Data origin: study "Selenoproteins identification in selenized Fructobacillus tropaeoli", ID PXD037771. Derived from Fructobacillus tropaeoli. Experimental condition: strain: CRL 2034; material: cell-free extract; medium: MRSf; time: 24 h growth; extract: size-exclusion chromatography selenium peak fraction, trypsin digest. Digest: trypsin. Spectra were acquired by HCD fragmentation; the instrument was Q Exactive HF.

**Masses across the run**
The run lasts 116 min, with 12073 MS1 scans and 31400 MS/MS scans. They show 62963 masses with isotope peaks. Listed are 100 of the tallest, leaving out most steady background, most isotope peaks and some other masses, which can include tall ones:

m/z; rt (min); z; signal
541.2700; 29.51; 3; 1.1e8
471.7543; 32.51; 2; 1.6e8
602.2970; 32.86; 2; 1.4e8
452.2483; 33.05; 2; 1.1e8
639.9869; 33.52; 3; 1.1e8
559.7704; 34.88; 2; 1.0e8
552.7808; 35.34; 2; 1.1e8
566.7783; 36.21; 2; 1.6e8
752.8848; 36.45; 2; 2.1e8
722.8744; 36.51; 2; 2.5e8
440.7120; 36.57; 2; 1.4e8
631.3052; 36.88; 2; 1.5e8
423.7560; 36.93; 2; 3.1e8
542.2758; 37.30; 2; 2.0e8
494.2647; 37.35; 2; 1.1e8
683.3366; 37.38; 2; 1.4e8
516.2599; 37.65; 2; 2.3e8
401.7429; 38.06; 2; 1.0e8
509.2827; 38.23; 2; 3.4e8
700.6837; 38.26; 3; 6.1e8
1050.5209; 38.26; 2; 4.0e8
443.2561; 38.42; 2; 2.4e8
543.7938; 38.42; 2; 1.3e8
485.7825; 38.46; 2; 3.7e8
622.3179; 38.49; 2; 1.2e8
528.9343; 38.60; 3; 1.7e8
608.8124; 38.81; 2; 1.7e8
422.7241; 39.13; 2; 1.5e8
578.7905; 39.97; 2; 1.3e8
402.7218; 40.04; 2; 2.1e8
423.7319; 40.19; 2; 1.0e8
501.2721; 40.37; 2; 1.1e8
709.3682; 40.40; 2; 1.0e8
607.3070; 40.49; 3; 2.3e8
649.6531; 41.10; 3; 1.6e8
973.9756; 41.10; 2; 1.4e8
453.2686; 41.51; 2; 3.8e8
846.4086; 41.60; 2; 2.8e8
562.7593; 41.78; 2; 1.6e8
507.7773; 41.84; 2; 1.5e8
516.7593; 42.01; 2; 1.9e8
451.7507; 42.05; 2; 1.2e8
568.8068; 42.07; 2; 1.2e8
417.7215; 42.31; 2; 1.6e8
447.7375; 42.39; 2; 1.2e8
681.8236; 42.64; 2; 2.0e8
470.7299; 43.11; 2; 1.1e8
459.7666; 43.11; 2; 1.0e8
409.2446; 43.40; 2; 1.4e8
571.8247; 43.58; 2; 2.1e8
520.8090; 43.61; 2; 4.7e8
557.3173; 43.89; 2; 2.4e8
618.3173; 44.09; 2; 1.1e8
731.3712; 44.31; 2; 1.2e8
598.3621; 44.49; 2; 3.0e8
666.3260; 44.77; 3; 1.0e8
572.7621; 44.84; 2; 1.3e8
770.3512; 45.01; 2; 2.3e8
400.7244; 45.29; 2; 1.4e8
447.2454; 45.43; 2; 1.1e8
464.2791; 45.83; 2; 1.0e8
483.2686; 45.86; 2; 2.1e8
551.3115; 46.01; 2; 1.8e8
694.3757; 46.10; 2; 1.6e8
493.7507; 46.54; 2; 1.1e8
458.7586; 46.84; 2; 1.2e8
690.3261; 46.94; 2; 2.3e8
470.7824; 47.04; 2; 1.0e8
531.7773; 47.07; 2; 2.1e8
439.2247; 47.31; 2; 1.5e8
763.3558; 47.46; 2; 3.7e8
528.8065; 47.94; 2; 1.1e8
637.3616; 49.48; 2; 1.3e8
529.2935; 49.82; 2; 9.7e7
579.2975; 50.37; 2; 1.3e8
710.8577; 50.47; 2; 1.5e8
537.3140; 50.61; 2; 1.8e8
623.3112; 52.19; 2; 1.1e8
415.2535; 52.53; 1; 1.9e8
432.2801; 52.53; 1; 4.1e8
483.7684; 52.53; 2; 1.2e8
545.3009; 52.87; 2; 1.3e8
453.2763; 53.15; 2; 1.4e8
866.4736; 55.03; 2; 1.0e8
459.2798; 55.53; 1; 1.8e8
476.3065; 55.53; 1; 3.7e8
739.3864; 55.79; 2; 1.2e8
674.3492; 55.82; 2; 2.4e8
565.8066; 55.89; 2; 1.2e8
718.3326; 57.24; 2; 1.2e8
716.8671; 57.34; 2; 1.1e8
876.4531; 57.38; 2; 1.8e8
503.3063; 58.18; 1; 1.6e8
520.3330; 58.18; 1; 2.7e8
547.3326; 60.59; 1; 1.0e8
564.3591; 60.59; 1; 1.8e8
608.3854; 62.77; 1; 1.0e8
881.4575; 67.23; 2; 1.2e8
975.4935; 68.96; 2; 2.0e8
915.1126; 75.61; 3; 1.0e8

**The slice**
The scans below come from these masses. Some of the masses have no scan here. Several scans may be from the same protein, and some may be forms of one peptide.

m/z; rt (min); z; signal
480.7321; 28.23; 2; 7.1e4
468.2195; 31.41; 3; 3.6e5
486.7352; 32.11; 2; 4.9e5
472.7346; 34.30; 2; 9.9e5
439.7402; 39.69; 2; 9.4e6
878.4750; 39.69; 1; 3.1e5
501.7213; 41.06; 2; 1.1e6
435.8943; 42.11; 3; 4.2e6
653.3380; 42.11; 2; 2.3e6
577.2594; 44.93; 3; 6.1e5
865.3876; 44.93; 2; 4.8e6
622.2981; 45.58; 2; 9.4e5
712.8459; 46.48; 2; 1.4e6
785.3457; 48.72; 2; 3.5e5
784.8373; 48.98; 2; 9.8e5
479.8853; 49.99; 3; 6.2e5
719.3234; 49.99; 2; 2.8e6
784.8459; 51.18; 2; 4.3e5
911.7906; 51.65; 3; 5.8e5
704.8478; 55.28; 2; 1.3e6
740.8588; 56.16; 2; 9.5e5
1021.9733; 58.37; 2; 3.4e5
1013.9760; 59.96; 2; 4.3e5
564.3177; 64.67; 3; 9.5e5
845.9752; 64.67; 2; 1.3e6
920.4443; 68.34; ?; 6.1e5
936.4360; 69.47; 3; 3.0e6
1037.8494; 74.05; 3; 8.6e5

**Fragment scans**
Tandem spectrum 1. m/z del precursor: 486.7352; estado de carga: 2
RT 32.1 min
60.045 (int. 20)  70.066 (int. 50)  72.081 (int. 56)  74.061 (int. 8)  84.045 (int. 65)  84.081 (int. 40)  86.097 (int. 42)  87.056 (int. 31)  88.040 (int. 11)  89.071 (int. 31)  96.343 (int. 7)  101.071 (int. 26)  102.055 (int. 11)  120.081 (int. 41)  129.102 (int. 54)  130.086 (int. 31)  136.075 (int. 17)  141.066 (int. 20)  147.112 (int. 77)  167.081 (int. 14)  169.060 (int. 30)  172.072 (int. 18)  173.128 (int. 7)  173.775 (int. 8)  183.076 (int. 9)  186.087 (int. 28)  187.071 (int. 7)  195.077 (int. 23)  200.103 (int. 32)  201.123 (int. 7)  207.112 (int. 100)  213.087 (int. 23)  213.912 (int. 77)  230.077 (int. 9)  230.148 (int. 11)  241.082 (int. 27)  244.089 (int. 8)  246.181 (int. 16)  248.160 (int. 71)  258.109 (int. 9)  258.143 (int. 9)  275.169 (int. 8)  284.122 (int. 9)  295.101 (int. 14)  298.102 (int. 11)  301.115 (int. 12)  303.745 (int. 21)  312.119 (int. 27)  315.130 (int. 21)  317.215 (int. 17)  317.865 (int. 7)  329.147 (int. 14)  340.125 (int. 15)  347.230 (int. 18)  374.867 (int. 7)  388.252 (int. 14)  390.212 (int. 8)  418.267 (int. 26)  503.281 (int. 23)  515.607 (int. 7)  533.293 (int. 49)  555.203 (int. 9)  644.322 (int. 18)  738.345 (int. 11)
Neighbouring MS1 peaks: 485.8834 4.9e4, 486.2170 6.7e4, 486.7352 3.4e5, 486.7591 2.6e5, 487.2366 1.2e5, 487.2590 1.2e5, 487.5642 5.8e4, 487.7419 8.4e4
First choice: no confident match

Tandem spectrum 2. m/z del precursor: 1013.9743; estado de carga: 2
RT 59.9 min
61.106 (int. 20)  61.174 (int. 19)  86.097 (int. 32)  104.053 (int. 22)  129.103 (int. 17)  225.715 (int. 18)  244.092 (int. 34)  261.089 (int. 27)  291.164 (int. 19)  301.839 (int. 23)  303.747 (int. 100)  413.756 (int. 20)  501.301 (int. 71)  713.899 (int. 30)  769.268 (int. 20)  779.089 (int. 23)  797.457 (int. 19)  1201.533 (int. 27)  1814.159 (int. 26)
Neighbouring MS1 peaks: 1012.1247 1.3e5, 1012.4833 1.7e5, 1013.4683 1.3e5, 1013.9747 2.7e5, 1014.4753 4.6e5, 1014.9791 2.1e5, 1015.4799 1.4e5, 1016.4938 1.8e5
First choice: MENEYNVEIQFEPIGSK, toss-up
Protein: Peptide chain release factor 3 (prfC, A0A3F3HHJ4), if the peptide is right
Assigned peaks:
| m/z | ion |
|---|---|
| 291.164 | y3 +GSK |
| 501.301 | y5 +PI |
| 261.089 | b2 +ME |
| 129.103 | y1-18 |
| 86.097 | Imm-L/I |
| 104.053 | Imm-M |

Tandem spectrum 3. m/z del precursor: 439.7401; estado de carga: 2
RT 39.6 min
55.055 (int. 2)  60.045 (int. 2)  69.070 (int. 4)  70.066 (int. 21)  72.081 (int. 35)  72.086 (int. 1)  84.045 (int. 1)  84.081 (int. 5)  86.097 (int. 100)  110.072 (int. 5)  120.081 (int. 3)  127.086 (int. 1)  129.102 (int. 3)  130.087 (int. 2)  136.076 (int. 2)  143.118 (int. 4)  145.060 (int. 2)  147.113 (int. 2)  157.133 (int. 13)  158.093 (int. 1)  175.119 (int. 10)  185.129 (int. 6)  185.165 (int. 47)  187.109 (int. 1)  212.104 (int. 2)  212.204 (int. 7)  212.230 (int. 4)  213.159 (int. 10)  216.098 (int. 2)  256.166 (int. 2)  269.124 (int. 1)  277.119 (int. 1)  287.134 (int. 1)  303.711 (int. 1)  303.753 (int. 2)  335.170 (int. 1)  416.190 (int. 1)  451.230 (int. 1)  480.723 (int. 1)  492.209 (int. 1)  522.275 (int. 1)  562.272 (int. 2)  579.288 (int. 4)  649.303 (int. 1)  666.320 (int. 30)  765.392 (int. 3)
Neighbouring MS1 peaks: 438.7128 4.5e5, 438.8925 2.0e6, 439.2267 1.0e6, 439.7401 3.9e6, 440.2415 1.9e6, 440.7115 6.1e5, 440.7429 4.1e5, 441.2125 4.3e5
First choice: IVSGAFER, near certain
Protein: Peptide chain release factor 3 (prfC, A0A3F3HHJ4)
Assigned peaks:
| m/z | ion |
|---|---|
| 175.119 | y1 +R |
| 451.230 | y3 +FE |
| 579.288 | y5 +GA |
| 666.320 | y6 +S |
| 765.392 | y7 +V |
| 213.159 | b2 +IV |
| 158.093 | y1-17 |
| 287.134 | y2-17 |
| 185.165 | a2 |
| 145.060 | int. SG |
| 187.109 | int. VS |
| 216.098 | int. SGA |
| 277.119 | int. FE |
| 60.045 | Imm-S |
| 72.081 | Imm-V |
| 84.045 | Imm-E-18 |
| 86.097 | Imm-L/I |
| 120.081 | Imm-F |

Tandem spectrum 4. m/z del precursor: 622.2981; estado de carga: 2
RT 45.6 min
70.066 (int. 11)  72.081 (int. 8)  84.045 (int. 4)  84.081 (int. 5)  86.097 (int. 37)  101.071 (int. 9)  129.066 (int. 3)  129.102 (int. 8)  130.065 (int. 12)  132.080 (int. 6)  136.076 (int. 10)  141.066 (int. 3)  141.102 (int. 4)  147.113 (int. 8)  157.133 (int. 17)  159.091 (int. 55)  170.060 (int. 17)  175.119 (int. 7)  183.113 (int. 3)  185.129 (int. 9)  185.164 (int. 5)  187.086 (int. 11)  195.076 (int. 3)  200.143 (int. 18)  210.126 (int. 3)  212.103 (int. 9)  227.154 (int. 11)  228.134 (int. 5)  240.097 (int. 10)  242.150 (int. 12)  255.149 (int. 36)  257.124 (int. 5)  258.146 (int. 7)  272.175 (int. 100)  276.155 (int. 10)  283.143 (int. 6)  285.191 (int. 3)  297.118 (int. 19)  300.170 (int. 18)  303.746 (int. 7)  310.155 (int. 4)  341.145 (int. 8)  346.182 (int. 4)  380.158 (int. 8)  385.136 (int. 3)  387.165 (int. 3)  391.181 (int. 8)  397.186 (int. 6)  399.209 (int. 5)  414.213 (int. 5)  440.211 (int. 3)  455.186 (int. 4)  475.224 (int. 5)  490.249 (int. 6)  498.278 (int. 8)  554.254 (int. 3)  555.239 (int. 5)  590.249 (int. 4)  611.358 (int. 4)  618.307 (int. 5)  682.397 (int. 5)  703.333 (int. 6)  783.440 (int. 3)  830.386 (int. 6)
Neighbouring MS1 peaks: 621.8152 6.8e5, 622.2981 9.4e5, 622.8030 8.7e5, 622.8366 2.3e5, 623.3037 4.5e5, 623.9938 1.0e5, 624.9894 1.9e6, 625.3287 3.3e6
First choice: WINPDQVDEK, very likely
Protein: Peptide chain release factor 3 (prfC, A0A3F3HHJ4)
Assigned peaks:
| m/z | ion |
|---|---|
| 147.113 | y1 +K |
| 276.155 | y2 +E |
| 391.181 | y3 +D |
| 490.249 | y4 +V |
| 618.307 | y5 +Q |
| 830.386 | y7 +PD |
| 300.170 | b2 +WI |
| 414.213 | b3 +N |
| 129.102 | y1-18 |
| 258.146 | y2-18 |
| 397.186 | b3-17 |
| 272.175 | a2 |
| 212.103 | int. NP |
| 228.134 | int. IN |
| 341.145 | int. PDQ |
| 440.211 | int. INPD |
| 455.186 | int. NPDQ |
| 555.239 | int. PDQVD |
| 70.066 | Imm-P |
| 72.081 | Imm-V |
| 84.045 | Imm-E-18 |
| 84.081 | Imm-K-17 |
| 86.097 | Imm-L/I |
| 101.071 | Imm-Q |
| 159.091 | Imm-W |
Another precursor seems to contribute: ALGAQVLDENGR (2+, m/z 621.82): y1 175.119, b2 185.129, b3 242.150, y3 346.182, y4 475.224, y5 590.249, y6 703.333

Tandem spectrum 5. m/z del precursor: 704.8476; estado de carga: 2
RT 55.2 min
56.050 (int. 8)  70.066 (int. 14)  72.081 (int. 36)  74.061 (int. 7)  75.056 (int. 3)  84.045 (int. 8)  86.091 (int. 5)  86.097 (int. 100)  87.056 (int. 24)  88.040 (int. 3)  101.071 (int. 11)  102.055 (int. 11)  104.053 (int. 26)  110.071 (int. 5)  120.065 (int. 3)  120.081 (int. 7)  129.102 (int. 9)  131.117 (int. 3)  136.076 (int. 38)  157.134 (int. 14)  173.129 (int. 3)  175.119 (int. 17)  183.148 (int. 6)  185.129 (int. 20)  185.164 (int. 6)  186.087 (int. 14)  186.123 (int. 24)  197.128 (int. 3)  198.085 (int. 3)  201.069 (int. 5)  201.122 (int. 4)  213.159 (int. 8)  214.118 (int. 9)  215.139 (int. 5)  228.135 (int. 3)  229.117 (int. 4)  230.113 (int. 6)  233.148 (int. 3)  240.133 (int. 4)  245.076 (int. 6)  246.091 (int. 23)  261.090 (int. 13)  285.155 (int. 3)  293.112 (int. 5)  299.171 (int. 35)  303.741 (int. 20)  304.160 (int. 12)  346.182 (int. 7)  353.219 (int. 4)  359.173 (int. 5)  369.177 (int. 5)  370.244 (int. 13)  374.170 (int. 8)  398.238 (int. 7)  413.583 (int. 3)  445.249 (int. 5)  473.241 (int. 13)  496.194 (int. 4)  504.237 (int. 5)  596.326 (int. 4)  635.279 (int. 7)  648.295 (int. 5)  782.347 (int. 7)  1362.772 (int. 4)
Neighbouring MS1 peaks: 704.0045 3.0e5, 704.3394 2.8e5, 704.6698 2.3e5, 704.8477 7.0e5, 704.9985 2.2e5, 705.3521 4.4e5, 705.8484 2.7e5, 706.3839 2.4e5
First choice: LANVTQFMAEER, near certain
Protein: Peptide chain release factor 3 (prfC, A0A3F3HHJ4)
Assigned peaks:
| m/z | ion |
|---|---|
| 175.119 | y1 +R |
| 304.160 | y2 +E |
| 504.237 | y4 +AE |
| 635.279 | y5 +M |
| 782.347 | y6 +F |
| 648.295 | y11^2+ |
| 185.129 | b2 +LA |
| 299.171 | b3 +N |
| 398.238 | b4 +V |
| 157.134 | a2 |
| 370.244 | a4 |
| 173.129 | int. VT-28 |
| 186.087 | int. AN |
| 186.123 | int. NV-28 |
| 201.122 | int. VT |
| 214.118 | int. NV |
| 230.113 | int. TQ |
| 285.155 | int. ANV |
| 72.081 | Imm-V |
| 74.061 | Imm-T |
| 84.045 | Imm-E-18 |
| 86.097 | Imm-L/I |
| 87.056 | Imm-N |
| 101.071 | Imm-Q |
| 102.055 | Imm-E |
| 104.053 | Imm-M |
| 120.081 | Imm-F |

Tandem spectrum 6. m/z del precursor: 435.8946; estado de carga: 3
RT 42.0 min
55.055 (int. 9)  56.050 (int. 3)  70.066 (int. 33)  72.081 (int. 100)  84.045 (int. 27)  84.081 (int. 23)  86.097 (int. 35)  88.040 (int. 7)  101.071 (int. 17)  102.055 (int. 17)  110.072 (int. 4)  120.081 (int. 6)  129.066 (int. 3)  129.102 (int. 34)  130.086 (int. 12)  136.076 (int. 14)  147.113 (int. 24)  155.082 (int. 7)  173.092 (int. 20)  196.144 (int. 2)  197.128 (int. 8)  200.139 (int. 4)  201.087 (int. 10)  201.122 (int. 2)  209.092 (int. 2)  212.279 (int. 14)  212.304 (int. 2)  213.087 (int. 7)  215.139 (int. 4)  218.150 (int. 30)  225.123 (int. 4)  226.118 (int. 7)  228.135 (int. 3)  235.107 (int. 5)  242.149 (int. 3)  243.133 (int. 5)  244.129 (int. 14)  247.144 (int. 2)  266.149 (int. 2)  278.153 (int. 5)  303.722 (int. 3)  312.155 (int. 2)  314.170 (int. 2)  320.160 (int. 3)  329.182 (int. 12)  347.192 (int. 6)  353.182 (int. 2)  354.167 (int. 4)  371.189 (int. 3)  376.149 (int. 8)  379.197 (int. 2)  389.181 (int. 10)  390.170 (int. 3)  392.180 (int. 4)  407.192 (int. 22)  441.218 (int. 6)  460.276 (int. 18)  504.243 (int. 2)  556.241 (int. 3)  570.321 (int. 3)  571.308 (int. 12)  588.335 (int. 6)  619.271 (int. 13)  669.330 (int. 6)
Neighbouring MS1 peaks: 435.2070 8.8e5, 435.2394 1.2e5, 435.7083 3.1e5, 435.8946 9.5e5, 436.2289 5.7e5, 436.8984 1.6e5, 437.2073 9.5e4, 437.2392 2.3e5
First choice: DKYPDVQLEAK, near certain
Protein: Peptide chain release factor 3 (prfC, A0A3F3HHJ4)
Assigned peaks:
| m/z | ion |
|---|---|
| 147.113 | y1 +K |
| 218.150 | y2 +A |
| 347.192 | y3 +E |
| 460.276 | y4 +L |
| 588.335 | y5 +Q |
| 244.129 | b2 +DK |
| 407.192 | b3 +Y |
| 504.243 | b4 +P |
| 619.271 | b5 +D |
| 129.102 | y1-18 |
| 130.086 | y1-17 |
| 200.139 | y2-18 |
| 201.122 | y2-17 |
| 329.182 | y3-18 |
| 570.321 | y5-18 |
| 571.308 | y5-17 |
| 226.118 | b2-18 |
| 389.181 | b3-18 |
| 390.170 | b3-17 |
| 88.040 | a1 |
| 379.197 | a3 |
| 213.087 | int. PD |
| 215.139 | int. LE-28 |
| 225.123 | int. LE-18 |
| 228.135 | int. VQ |
| 242.149 | int. QL |
| 243.133 | int. LE |
| 312.155 | int. PDV |
| 353.182 | int. QLE-18 |
| 371.189 | int. QLE |
| 376.149 | int. YPD |
| 70.066 | Imm-P |
| 72.081 | Imm-V |
| 84.045 | Imm-E-18 |
| 84.081 | Imm-K-17 |
| 86.097 | Imm-L/I |
| 101.071 | Imm-Q |
| 102.055 | Imm-E |
| 136.076 | Imm-Y |
Another precursor seems to contribute: AELDYMK (2+, m/z 435.21): b2 201.087, y2 278.153, b3 314.170, y3 441.218, y4 556.241, y5 669.330

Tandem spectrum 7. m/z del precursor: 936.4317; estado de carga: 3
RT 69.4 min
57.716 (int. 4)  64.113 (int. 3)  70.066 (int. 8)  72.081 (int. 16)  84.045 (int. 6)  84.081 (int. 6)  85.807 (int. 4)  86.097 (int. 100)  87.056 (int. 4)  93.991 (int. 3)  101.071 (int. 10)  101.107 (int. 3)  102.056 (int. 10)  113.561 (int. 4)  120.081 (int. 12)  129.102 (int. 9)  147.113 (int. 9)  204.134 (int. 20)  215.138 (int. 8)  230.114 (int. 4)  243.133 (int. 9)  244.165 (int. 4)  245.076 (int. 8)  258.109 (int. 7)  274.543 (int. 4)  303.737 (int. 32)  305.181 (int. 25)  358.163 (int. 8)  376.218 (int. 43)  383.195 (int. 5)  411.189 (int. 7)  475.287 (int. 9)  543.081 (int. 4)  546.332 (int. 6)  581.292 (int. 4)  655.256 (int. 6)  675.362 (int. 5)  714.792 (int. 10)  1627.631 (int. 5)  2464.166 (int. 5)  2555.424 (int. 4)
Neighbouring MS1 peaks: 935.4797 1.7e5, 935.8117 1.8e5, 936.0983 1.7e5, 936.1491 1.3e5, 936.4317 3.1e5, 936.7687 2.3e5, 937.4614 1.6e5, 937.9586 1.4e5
First choice: QEGLDEVELLEDAGN[+0.9840]QFDEEAVATGK, toss-up or QEGLDEVELLEDAGNQ[+0.9840]FDEEAVATGK, long shot or QEGLDEVELLEDAGNQFDEEAVATGK with an M+1 precursor, long shot
Protein: Peptide chain release factor 3 (prfC, A0A3F3HHJ4)
Assigned peaks under the best match:
| m/z | ion |
|---|---|
| 147.113 | y1 +K |
| 204.134 | y2 +G |
| 305.181 | y3 +T |
| 376.218 | y4 +A |
| 475.287 | y5 +V |
| 675.362 | y7 +EA |
| 258.109 | b2 +QE |
| 129.102 | y1-18 |
| 411.189 | b4-17 |
| 655.256 | b6-17 |
| 101.071 | a1 |
| 230.114 | a2 |
| 215.138 | int. EL-28 |
| 243.133 | int. EL |
| 245.076 | int. DE |
| 358.163 | int. LDE |
| 72.081 | Imm-V |
| 84.045 | Imm-E-18 |
| 84.081 | Imm-K-17 |
| 86.097 | Imm-L/I |
| 101.107 | Imm-K |
| 102.056 | Imm-E |
| 120.081 | Imm-F |

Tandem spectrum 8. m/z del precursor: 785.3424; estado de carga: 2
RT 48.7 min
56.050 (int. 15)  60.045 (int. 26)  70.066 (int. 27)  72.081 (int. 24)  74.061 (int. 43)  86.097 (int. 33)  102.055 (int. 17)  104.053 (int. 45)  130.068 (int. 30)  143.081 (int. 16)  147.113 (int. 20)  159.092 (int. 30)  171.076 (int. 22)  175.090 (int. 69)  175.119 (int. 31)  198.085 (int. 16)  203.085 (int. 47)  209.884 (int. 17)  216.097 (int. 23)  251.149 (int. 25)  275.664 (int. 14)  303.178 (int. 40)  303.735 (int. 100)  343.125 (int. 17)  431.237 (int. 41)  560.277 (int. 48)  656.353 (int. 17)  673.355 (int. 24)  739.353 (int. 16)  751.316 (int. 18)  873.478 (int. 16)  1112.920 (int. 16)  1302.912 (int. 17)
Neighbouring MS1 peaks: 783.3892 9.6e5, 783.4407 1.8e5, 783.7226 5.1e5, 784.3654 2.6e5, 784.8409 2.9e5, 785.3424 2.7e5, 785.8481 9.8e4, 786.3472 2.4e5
First choice: MASSDWM[+15.9949]AIEQQR with an M+1 precursor, very likely
Protein: Peptide chain release factor 3 (prfC, A0A3F3HHJ4)
Assigned peaks:
| m/z | ion |
|---|---|
| 175.119 | y1 +R |
| 303.178 | y2 +Q |
| 431.237 | y3 +Q |
| 560.277 | y4 +E |
| 673.355 | y5 +I |
| 203.085 | b2 +MA |
| 175.090 | a2 |
| 60.045 | Imm-S |
| 86.097 | Imm-L/I |
| 102.055 | Imm-E |
| 104.053 | Imm-M |
| 159.092 | Imm-W |

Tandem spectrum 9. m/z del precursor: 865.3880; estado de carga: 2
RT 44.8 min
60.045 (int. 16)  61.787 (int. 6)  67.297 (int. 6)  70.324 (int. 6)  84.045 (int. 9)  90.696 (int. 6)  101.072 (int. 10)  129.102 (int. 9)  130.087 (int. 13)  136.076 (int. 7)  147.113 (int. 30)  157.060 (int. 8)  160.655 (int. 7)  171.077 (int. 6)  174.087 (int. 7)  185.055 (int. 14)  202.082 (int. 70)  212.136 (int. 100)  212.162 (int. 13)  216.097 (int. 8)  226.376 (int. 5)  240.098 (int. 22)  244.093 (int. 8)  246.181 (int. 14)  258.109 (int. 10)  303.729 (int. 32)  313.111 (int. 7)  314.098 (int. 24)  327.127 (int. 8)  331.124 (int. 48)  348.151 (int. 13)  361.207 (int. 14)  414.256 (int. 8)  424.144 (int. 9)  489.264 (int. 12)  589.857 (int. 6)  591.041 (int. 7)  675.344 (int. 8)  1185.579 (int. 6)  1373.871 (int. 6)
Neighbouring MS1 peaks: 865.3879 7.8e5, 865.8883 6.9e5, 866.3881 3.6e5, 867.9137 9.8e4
First choice: SNEQSTSGYTWQDVK, near certain
Protein: Nicotinamide riboside transporter PnuC (PnuC) (R53137_KAKDMLNK_00591, A0ABM9MS38)
Assigned peaks:
| m/z | ion |
|---|---|
| 147.113 | y1 +K |
| 246.181 | y2 +V |
| 361.207 | y3 +D |
| 489.264 | y4 +Q |
| 675.344 | y5 +W |
| 202.082 | b2 +SN |
| 331.124 | b3 +E |
| 129.102 | y1-18 |
| 130.087 | y1-17 |
| 185.055 | b2-17 |
| 313.111 | b3-18 |
| 314.098 | b3-17 |
| 60.045 | a1 |
| 174.087 | a2 |
| 216.097 | int. QS |
| 240.098 | int. EQ-18 |
| 244.093 | int. NE |
| 258.109 | int. EQ |
| 84.045 | Imm-E-18 |
| 101.072 | Imm-Q |
| 136.076 | Imm-Y |

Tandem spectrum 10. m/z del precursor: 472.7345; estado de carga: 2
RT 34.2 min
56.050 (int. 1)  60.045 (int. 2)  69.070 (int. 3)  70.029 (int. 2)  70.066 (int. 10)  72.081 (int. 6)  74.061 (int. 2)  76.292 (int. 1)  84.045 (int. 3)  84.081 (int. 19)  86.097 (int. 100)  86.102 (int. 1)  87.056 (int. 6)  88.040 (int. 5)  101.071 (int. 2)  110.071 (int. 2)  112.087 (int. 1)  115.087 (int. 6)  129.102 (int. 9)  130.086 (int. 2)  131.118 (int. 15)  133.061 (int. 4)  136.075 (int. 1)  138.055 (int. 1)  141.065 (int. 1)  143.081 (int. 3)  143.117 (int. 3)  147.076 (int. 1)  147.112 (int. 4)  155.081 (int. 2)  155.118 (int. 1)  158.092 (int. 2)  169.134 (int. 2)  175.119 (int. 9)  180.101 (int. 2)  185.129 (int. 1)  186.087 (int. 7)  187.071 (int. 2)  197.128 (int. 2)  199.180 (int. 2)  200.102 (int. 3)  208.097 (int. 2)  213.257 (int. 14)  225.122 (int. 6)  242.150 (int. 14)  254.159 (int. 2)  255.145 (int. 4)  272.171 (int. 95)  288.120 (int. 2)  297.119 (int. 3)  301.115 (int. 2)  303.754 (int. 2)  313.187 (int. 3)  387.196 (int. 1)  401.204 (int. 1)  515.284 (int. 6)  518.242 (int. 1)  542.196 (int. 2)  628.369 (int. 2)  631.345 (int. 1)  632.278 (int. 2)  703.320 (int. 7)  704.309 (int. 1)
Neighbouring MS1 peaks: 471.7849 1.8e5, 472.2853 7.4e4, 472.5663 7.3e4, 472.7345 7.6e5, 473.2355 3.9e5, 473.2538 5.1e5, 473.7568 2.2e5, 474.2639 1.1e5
First choice: IQANMDPR, near certain
Protein: Peptide chain release factor 3 (prfC, A0A3F3HHJ4)
Assigned peaks:
| m/z | ion |
|---|---|
| 175.119 | y1 +R |
| 272.171 | y2 +P |
| 387.196 | y3 +D |
| 518.242 | y4 +M |
| 632.278 | y5 +N |
| 703.320 | y6 +A |
| 242.150 | b2 +IQ |
| 313.187 | b3 +A |
| 158.092 | y1-17 |
| 254.159 | y2-18 |
| 255.145 | y2-17 |
| 225.122 | b2-17 |
| 186.087 | int. AN |
| 200.102 | int. QA |
| 70.066 | Imm-P |
| 84.045 | Imm-Q-17 |
| 86.097 | Imm-L/I |
| 87.056 | Imm-N |
| 88.040 | Imm-D |
| 101.071 | Imm-Q |
| 112.087 | Imm-R-17 |

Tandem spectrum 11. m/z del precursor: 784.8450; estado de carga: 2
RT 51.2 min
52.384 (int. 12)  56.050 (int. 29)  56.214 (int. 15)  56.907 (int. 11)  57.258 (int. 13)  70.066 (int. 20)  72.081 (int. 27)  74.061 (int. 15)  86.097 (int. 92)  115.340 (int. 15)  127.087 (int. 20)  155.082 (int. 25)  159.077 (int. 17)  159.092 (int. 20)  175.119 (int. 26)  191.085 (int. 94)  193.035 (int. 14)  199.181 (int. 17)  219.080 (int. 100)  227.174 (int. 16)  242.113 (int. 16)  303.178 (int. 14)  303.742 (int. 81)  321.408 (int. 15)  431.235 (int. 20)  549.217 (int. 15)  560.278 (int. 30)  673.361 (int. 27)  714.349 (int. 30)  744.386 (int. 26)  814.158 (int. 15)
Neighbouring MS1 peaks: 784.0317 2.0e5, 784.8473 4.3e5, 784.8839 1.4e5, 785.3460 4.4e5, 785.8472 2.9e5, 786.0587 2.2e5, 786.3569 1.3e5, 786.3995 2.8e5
First choice: M[+15.9949]ASSDWMAIEQQR, very likely or MASSDWM[+15.9949]AIEQQR, long shot
Protein: Peptide chain release factor 3 (prfC, A0A3F3HHJ4)
Assigned peaks under the best match:
| m/z | ion |
|---|---|
| 175.119 | y1 +R |
| 303.178 | y2 +Q |
| 431.235 | y3 +Q |
| 560.278 | y4 +E |
| 673.361 | y5 +I |
| 219.080 | b2 +M[+15.9949]A |
| 155.082 | b2-64 |
| 242.113 | b3-64 |
| 191.085 | a2 |
| 159.077 | int. AS |
| 86.097 | Imm-L/I |
| 159.092 | Imm-W |

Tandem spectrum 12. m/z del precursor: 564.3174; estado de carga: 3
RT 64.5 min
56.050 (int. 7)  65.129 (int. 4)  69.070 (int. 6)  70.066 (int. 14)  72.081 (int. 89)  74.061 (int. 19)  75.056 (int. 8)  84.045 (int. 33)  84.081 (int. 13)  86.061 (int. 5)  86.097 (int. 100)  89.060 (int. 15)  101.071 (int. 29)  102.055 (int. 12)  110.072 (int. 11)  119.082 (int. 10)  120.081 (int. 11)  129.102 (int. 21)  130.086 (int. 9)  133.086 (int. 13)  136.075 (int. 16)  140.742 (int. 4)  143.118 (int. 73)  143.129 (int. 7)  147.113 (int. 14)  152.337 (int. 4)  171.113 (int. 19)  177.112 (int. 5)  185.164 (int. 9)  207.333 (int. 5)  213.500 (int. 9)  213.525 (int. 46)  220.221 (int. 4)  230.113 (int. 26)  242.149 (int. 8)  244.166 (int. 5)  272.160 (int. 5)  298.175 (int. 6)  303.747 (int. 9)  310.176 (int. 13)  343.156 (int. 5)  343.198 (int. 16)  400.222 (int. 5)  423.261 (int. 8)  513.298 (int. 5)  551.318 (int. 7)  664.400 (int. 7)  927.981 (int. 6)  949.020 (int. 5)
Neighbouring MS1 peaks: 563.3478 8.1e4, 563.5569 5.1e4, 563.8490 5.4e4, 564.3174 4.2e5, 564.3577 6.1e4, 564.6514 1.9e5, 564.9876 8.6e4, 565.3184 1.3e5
First choice: GITQLVQEGTIQLYK, near certain
Protein: Peptide chain release factor 3 (prfC, A0A3F3HHJ4)
Assigned peaks:
| m/z | ion |
|---|---|
| 147.113 | y1 +K |
| 74.061 | y1^2+ |
| 310.176 | y2 +Y |
| 423.261 | y3 +L |
| 551.318 | y4 +Q |
| 664.400 | y5 +I |
| 171.113 | b2 +GI |
| 272.160 | b3 +T |
| 400.222 | b4 +Q |
| 513.298 | b5 +L |
| 129.102 | y1-18 |
| 130.086 | y1-17 |
| 143.118 | a2 |
| 244.166 | a3 |
| 230.113 | int. TQ |
| 242.149 | int. QL |
| 343.198 | int. ITQ |
| 72.081 | Imm-V |
| 84.045 | Imm-E-18 |
| 84.081 | Imm-K-17 |
| 86.097 | Imm-L/I |
| 101.071 | Imm-Q |
| 102.055 | Imm-E |
| 136.075 | Imm-Y |

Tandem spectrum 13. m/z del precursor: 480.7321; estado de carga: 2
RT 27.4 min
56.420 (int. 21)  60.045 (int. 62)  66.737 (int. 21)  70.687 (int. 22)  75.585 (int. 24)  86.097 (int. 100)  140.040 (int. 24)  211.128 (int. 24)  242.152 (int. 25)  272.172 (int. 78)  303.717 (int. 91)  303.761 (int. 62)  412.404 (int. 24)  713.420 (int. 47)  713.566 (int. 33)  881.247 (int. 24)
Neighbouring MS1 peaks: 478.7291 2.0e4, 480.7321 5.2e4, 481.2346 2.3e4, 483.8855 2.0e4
First choice: IQANM[+15.9949]DPR, very likely
Protein: Peptide chain release factor 3 (prfC, A0A3F3HHJ4)
Assigned peaks:
| m/z | ion |
|---|---|
| 272.172 | y2 +PR |
| 242.152 | b2 +IQ |
| 86.097 | Imm-L/I |

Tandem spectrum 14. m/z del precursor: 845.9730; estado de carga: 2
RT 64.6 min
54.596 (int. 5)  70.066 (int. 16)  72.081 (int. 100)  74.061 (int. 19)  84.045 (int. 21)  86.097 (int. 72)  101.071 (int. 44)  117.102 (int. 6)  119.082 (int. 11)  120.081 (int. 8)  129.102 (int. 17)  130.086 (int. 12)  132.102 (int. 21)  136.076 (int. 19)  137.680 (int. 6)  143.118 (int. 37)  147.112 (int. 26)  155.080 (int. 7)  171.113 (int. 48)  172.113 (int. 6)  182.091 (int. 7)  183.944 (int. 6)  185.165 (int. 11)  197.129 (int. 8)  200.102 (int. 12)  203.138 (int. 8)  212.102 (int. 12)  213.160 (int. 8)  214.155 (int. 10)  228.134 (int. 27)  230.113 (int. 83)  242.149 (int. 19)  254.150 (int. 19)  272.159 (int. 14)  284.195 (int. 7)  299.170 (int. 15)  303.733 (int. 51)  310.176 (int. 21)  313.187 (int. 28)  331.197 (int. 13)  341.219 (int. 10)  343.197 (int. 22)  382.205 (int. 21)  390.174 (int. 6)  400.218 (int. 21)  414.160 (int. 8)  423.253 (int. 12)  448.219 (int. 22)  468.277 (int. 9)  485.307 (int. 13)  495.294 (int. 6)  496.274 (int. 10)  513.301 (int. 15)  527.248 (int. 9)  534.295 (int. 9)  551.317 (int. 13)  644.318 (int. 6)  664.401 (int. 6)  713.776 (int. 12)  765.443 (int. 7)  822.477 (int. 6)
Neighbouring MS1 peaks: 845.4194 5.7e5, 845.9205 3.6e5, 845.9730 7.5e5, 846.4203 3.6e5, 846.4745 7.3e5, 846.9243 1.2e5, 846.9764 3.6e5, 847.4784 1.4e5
The same neutral mass as scan 12, at another charge and at about the same time. The peaks in common include scan 12's b2, b3, b4, b5, y1, y2, y4 and y5.
First choice: GITQLVQEGTIQLYK, near certain
Protein: Peptide chain release factor 3 (prfC, A0A3F3HHJ4)
Assigned peaks:
| m/z | ion |
|---|---|
| 147.112 | y1 +K |
| 310.176 | y2 +Y |
| 551.317 | y4 +QL |
| 664.401 | y5 +I |
| 765.443 | y6 +T |
| 822.477 | y7 +G |
| 171.113 | b2 +GI |
| 272.159 | b3 +T |
| 400.218 | b4 +Q |
| 513.301 | b5 +L |
| 129.102 | y1-18 |
| 130.086 | y1-17 |
| 534.295 | y4-17 |
| 254.150 | b3-18 |
| 382.205 | b4-18 |
| 495.294 | b5-18 |
| 496.274 | b5-17 |
| 143.118 | a2 |
| 485.307 | a5 |
| 185.165 | int. LV-28 |
| 212.102 | int. TQ-18 |
| 213.160 | int. LV |
| 214.155 | int. QL-28 |
| 228.134 | int. VQ |
| 230.113 | int. TQ |
| 242.149 | int. QL |
| 341.219 | int. QLV |
| 343.197 | int. ITQ |
| 72.081 | Imm-V |
| 74.061 | Imm-T |
| 84.045 | Imm-E-18 |
| 86.097 | Imm-L/I |
| 101.071 | Imm-Q |
| 136.076 | Imm-Y |

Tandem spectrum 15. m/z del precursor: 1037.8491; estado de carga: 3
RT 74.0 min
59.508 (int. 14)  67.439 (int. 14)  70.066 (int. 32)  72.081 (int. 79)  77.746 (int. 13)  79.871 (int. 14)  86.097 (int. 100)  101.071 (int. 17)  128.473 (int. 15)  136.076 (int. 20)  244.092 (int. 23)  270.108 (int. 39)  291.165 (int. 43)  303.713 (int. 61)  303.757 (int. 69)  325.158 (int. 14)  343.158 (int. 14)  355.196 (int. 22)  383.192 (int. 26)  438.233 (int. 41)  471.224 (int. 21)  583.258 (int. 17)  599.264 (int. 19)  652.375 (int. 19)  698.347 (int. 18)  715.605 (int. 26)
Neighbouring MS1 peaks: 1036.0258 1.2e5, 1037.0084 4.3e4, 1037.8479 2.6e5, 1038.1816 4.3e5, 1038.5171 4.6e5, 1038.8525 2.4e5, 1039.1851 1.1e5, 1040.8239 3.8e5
First choice: ENVQGAVPGDIIGVYDTGNFQIGDTIFSGK, toss-up
Protein: Peptide chain release factor 3 (prfC, A0A3F3HHJ4), if the peptide is right
Assigned peaks:
| m/z | ion |
|---|---|
| 291.165 | y3 +SGK |
| 438.233 | y4 +F |
| 652.375 | y6 +TI |
| 244.092 | b2 +EN |
| 343.158 | b3 +V |
| 471.224 | b4 +Q |
| 698.347 | b7 +GAV |
| 270.108 | int. PGD |
| 383.192 | int. PGDI |
| 70.066 | Imm-P |
| 72.081 | Imm-V |
| 86.097 | Imm-L/I |
| 101.071 | Imm-Q |
| 136.076 | Imm-Y |

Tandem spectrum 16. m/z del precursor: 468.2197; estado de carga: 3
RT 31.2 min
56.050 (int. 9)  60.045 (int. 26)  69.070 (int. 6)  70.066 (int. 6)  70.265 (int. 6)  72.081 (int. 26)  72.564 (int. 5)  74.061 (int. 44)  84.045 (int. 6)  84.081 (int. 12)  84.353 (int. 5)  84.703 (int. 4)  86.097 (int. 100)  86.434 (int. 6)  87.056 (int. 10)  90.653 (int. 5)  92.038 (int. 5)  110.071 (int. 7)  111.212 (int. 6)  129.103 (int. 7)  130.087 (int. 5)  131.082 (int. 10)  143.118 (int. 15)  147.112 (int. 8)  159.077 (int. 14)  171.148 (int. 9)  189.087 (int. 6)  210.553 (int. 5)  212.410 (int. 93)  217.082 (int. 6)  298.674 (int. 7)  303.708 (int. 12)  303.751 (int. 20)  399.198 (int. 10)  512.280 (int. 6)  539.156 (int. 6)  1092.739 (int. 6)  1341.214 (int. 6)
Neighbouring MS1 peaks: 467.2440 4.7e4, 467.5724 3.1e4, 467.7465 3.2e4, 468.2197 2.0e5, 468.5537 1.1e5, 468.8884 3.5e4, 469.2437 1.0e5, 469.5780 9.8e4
First choice: TGITDNSSDIHDK, very likely
Protein: Chromosome partitioning ATPase (FTRO_0220040, A0A3F3H651)
Assigned peaks:
| m/z | ion |
|---|---|
| 147.112 | y1 +K |
| 74.061 | y1^2+ |
| 399.198 | y3 +HD |
| 512.280 | y4 +I |
| 159.077 | b2 +TG |
| 129.103 | y1-18 |
| 130.087 | y1-17 |
| 131.082 | a2 |
| 60.045 | Imm-S |
| 84.081 | Imm-K-17 |
| 86.097 | Imm-L/I |
| 87.056 | Imm-N |
| 110.071 | Imm-H |

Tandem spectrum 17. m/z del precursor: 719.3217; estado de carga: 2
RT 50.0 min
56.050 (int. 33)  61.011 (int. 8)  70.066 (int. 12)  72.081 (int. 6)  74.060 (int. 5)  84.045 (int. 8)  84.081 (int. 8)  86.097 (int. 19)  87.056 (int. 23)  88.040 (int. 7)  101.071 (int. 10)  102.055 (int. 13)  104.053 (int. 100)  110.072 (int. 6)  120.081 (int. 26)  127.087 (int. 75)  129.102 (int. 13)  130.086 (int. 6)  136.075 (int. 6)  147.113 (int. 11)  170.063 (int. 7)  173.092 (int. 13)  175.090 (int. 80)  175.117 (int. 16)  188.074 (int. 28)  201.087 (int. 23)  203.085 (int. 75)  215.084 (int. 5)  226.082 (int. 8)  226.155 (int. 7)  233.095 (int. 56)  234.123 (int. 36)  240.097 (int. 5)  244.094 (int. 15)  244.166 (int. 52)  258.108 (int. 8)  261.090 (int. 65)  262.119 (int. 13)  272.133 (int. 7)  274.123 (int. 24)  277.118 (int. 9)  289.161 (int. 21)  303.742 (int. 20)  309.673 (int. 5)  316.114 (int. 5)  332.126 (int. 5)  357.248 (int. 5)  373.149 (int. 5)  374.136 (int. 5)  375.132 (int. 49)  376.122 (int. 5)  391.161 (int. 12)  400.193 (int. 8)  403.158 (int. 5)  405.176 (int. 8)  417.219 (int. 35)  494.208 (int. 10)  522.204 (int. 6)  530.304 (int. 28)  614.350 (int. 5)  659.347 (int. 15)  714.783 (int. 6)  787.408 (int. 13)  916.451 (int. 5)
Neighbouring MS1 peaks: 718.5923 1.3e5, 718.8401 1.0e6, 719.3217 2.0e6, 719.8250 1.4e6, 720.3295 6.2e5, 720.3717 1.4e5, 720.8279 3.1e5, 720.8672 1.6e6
First choice: MENFEQELQNR, very likely
Protein: Peptide chain release factor 3 (prfC, A0A3F3HHJ4)
Assigned peaks:
| m/z | ion |
|---|---|
| 175.117 | y1 +R |
| 289.161 | y2 +N |
| 417.219 | y3 +Q |
| 530.304 | y4 +L |
| 659.347 | y5 +E |
| 787.408 | y6 +Q |
| 916.451 | y7 +E |
| 261.090 | b2 +ME |
| 375.132 | b3 +N |
| 522.204 | b4 +F |
| 272.133 | y2-17 |
| 400.193 | y3-17 |
| 233.095 | a2 |
| 494.208 | a4 |
| 373.149 | int. ENF-18 |
| 391.161 | int. ENF |
| 405.176 | int. FEQ |
| 84.045 | Imm-E-18 |
| 86.097 | Imm-L/I |
| 87.056 | Imm-N |
| 101.071 | Imm-Q |
| 102.055 | Imm-E |
| 104.053 | Imm-M |
| 120.081 | Imm-F |

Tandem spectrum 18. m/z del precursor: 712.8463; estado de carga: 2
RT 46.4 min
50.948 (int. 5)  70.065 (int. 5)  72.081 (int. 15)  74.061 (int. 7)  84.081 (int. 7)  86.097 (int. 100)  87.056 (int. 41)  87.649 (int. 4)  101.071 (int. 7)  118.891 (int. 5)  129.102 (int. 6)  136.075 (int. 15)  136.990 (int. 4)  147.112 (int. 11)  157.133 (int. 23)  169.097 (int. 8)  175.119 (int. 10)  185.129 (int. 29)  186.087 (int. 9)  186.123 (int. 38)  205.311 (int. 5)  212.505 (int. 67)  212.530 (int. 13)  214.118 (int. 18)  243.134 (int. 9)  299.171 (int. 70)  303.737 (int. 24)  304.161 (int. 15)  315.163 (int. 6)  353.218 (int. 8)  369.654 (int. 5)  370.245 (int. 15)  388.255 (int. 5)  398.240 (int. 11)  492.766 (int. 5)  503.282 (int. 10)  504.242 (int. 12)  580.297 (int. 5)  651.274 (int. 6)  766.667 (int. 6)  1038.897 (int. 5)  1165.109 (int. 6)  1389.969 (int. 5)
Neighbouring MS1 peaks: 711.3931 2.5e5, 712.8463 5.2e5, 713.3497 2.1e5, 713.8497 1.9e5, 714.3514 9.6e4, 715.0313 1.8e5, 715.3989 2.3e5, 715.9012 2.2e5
Compared with scan 5, the neutral mass is about 16.00 Da heavier. The peaks in common include that scan's b2, b3, b4, y1, y2 and y4. Moved by the same mass: scan 5's y5 to 651.274.
First choice: LANVTQFM[+15.9949]AEER, near certain
Protein: Peptide chain release factor 3 (prfC, A0A3F3HHJ4)
Assigned peaks:
| m/z | ion |
|---|---|
| 175.119 | y1 +R |
| 304.161 | y2 +E |
| 504.242 | y4 +AE |
| 651.274 | y5 +M[+15.9949] |
| 185.129 | b2 +LA |
| 299.171 | b3 +N |
| 398.240 | b4 +V |
| 157.133 | a2 |
| 370.245 | a4 |
| 186.087 | int. AN |
| 186.123 | int. NV-28 |
| 214.118 | int. NV |
| 315.163 | int. NVT |
| 72.081 | Imm-V |
| 74.061 | Imm-T |
| 86.097 | Imm-L/I |
| 87.056 | Imm-N |
| 101.071 | Imm-Q |

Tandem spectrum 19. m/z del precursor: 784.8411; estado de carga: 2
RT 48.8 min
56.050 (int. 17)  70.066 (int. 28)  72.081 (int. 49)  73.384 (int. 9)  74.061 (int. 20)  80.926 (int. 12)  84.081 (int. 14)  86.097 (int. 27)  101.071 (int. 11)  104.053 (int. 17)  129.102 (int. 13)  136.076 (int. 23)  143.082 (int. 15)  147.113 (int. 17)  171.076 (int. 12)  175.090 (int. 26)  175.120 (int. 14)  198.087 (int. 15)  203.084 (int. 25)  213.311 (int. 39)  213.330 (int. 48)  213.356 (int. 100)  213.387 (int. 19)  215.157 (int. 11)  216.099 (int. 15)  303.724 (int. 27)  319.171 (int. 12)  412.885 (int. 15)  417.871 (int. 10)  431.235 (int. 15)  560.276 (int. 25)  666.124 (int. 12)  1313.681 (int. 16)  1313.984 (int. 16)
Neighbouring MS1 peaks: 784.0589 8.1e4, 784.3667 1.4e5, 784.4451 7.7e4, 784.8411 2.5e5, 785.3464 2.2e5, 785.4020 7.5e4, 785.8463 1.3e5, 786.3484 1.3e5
Same precursor as scan 11, but 2 min earlier. A modification may sit on another residue here, which would move the fragments between the two sites. Recurring here: scan 11's y1, y3 and y4.
First choice: MASSDWM[+15.9949]AIEQQR, very likely
Protein: Peptide chain release factor 3 (prfC, A0A3F3HHJ4)
Assigned peaks:
| m/z | ion |
|---|---|
| 175.120 | y1 +R |
| 431.235 | y3 +QQ |
| 560.276 | y4 +E |
| 203.084 | b2 +MA |
| 175.090 | a2 |
| 86.097 | Imm-L/I |
| 101.071 | Imm-Q |
| 104.053 | Imm-M |

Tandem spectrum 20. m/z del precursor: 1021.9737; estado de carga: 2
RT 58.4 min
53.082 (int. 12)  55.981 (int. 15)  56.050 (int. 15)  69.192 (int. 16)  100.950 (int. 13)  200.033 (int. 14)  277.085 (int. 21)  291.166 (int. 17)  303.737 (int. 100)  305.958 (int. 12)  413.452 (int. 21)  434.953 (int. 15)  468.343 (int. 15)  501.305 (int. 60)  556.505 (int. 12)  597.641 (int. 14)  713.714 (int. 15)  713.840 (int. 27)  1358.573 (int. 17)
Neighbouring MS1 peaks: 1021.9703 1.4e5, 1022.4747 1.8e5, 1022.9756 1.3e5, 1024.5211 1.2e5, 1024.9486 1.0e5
First choice: M[+15.9949]ENEYNVEIQFEPIGSK, toss-up
Protein: Peptide chain release factor 3 (prfC, A0A3F3HHJ4), if the peptide is right
Assigned peaks:
| m/z | ion |
|---|---|
| 291.166 | y3 +GSK |
| 501.305 | y5 +PI |
| 277.085 | b2 +M[+15.9949]E |

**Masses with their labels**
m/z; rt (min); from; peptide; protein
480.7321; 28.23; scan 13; IQANM[+15.9949]DPR; prfC
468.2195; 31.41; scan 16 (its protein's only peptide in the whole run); TGITDNSSDIHDK; Chromosome partitioning ATPase (A0A3F3H651) (rests on one peptide)
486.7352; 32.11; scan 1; unknown; -
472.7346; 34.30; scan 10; IQANMDPR; prfC
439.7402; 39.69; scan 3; IVSGAFER; prfC
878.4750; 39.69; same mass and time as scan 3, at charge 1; IVSGAFER; prfC
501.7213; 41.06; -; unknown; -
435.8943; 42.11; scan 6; DKYPDVQLEAK; prfC
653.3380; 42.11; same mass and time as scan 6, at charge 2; DKYPDVQLEAK; prfC
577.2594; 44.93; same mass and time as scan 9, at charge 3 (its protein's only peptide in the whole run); SNEQSTSGYTWQDVK; Nicotinamide riboside transporter PnuC (PnuC) (A0ABM9MS38) (rests on one peptide)
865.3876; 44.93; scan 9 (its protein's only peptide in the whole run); SNEQSTSGYTWQDVK; Nicotinamide riboside transporter PnuC (PnuC) (A0ABM9MS38) (rests on one peptide)
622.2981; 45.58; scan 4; WINPDQVDEK; prfC
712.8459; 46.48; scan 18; LANVTQFM[+15.9949]AEER; prfC
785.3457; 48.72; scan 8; MASSDWM[+15.9949]AIEQQR with an M+1 precursor; prfC
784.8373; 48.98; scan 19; MASSDWM[+15.9949]AIEQQR; prfC
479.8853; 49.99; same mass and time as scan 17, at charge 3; MENFEQELQNR; prfC
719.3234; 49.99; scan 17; MENFEQELQNR; prfC
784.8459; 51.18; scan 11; M[+15.9949]ASSDWMAIEQQR (site uncertain); prfC
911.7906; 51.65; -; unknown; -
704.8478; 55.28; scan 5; LANVTQFMAEER; prfC
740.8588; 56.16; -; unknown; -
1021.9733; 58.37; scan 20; M[+15.9949]ENEYNVEIQFEPIGSK (uncertain); prfC, if the peptide is right
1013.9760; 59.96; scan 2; MENEYNVEIQFEPIGSK (uncertain); prfC, if the peptide is right
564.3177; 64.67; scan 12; GITQLVQEGTIQLYK; prfC
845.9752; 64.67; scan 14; GITQLVQEGTIQLYK; prfC
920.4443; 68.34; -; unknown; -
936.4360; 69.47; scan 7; QEGLDEVELLEDAGN[+0.9840]QFDEEAVATGK (uncertain); prfC
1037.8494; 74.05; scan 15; ENVQGAVPGDIIGVYDTGNFQIGDTIFSGK (uncertain); prfC, if the peptide is right

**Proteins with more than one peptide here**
- Scans 3, 4, 5, 6, 7, 8, 10, 11, 12, 13, 14, 17, 18 and 19: 9 peptides of Peptide chain release factor 3 (prfC, A0A3F3HHJ4). These scans cover residues 1-11, 52-64, 202-227, 281-288, 298-305, 320-331, 394-408, 452-461 and 492-502 of its 503 residues. Scans 2, 15 and 20 may belong here too.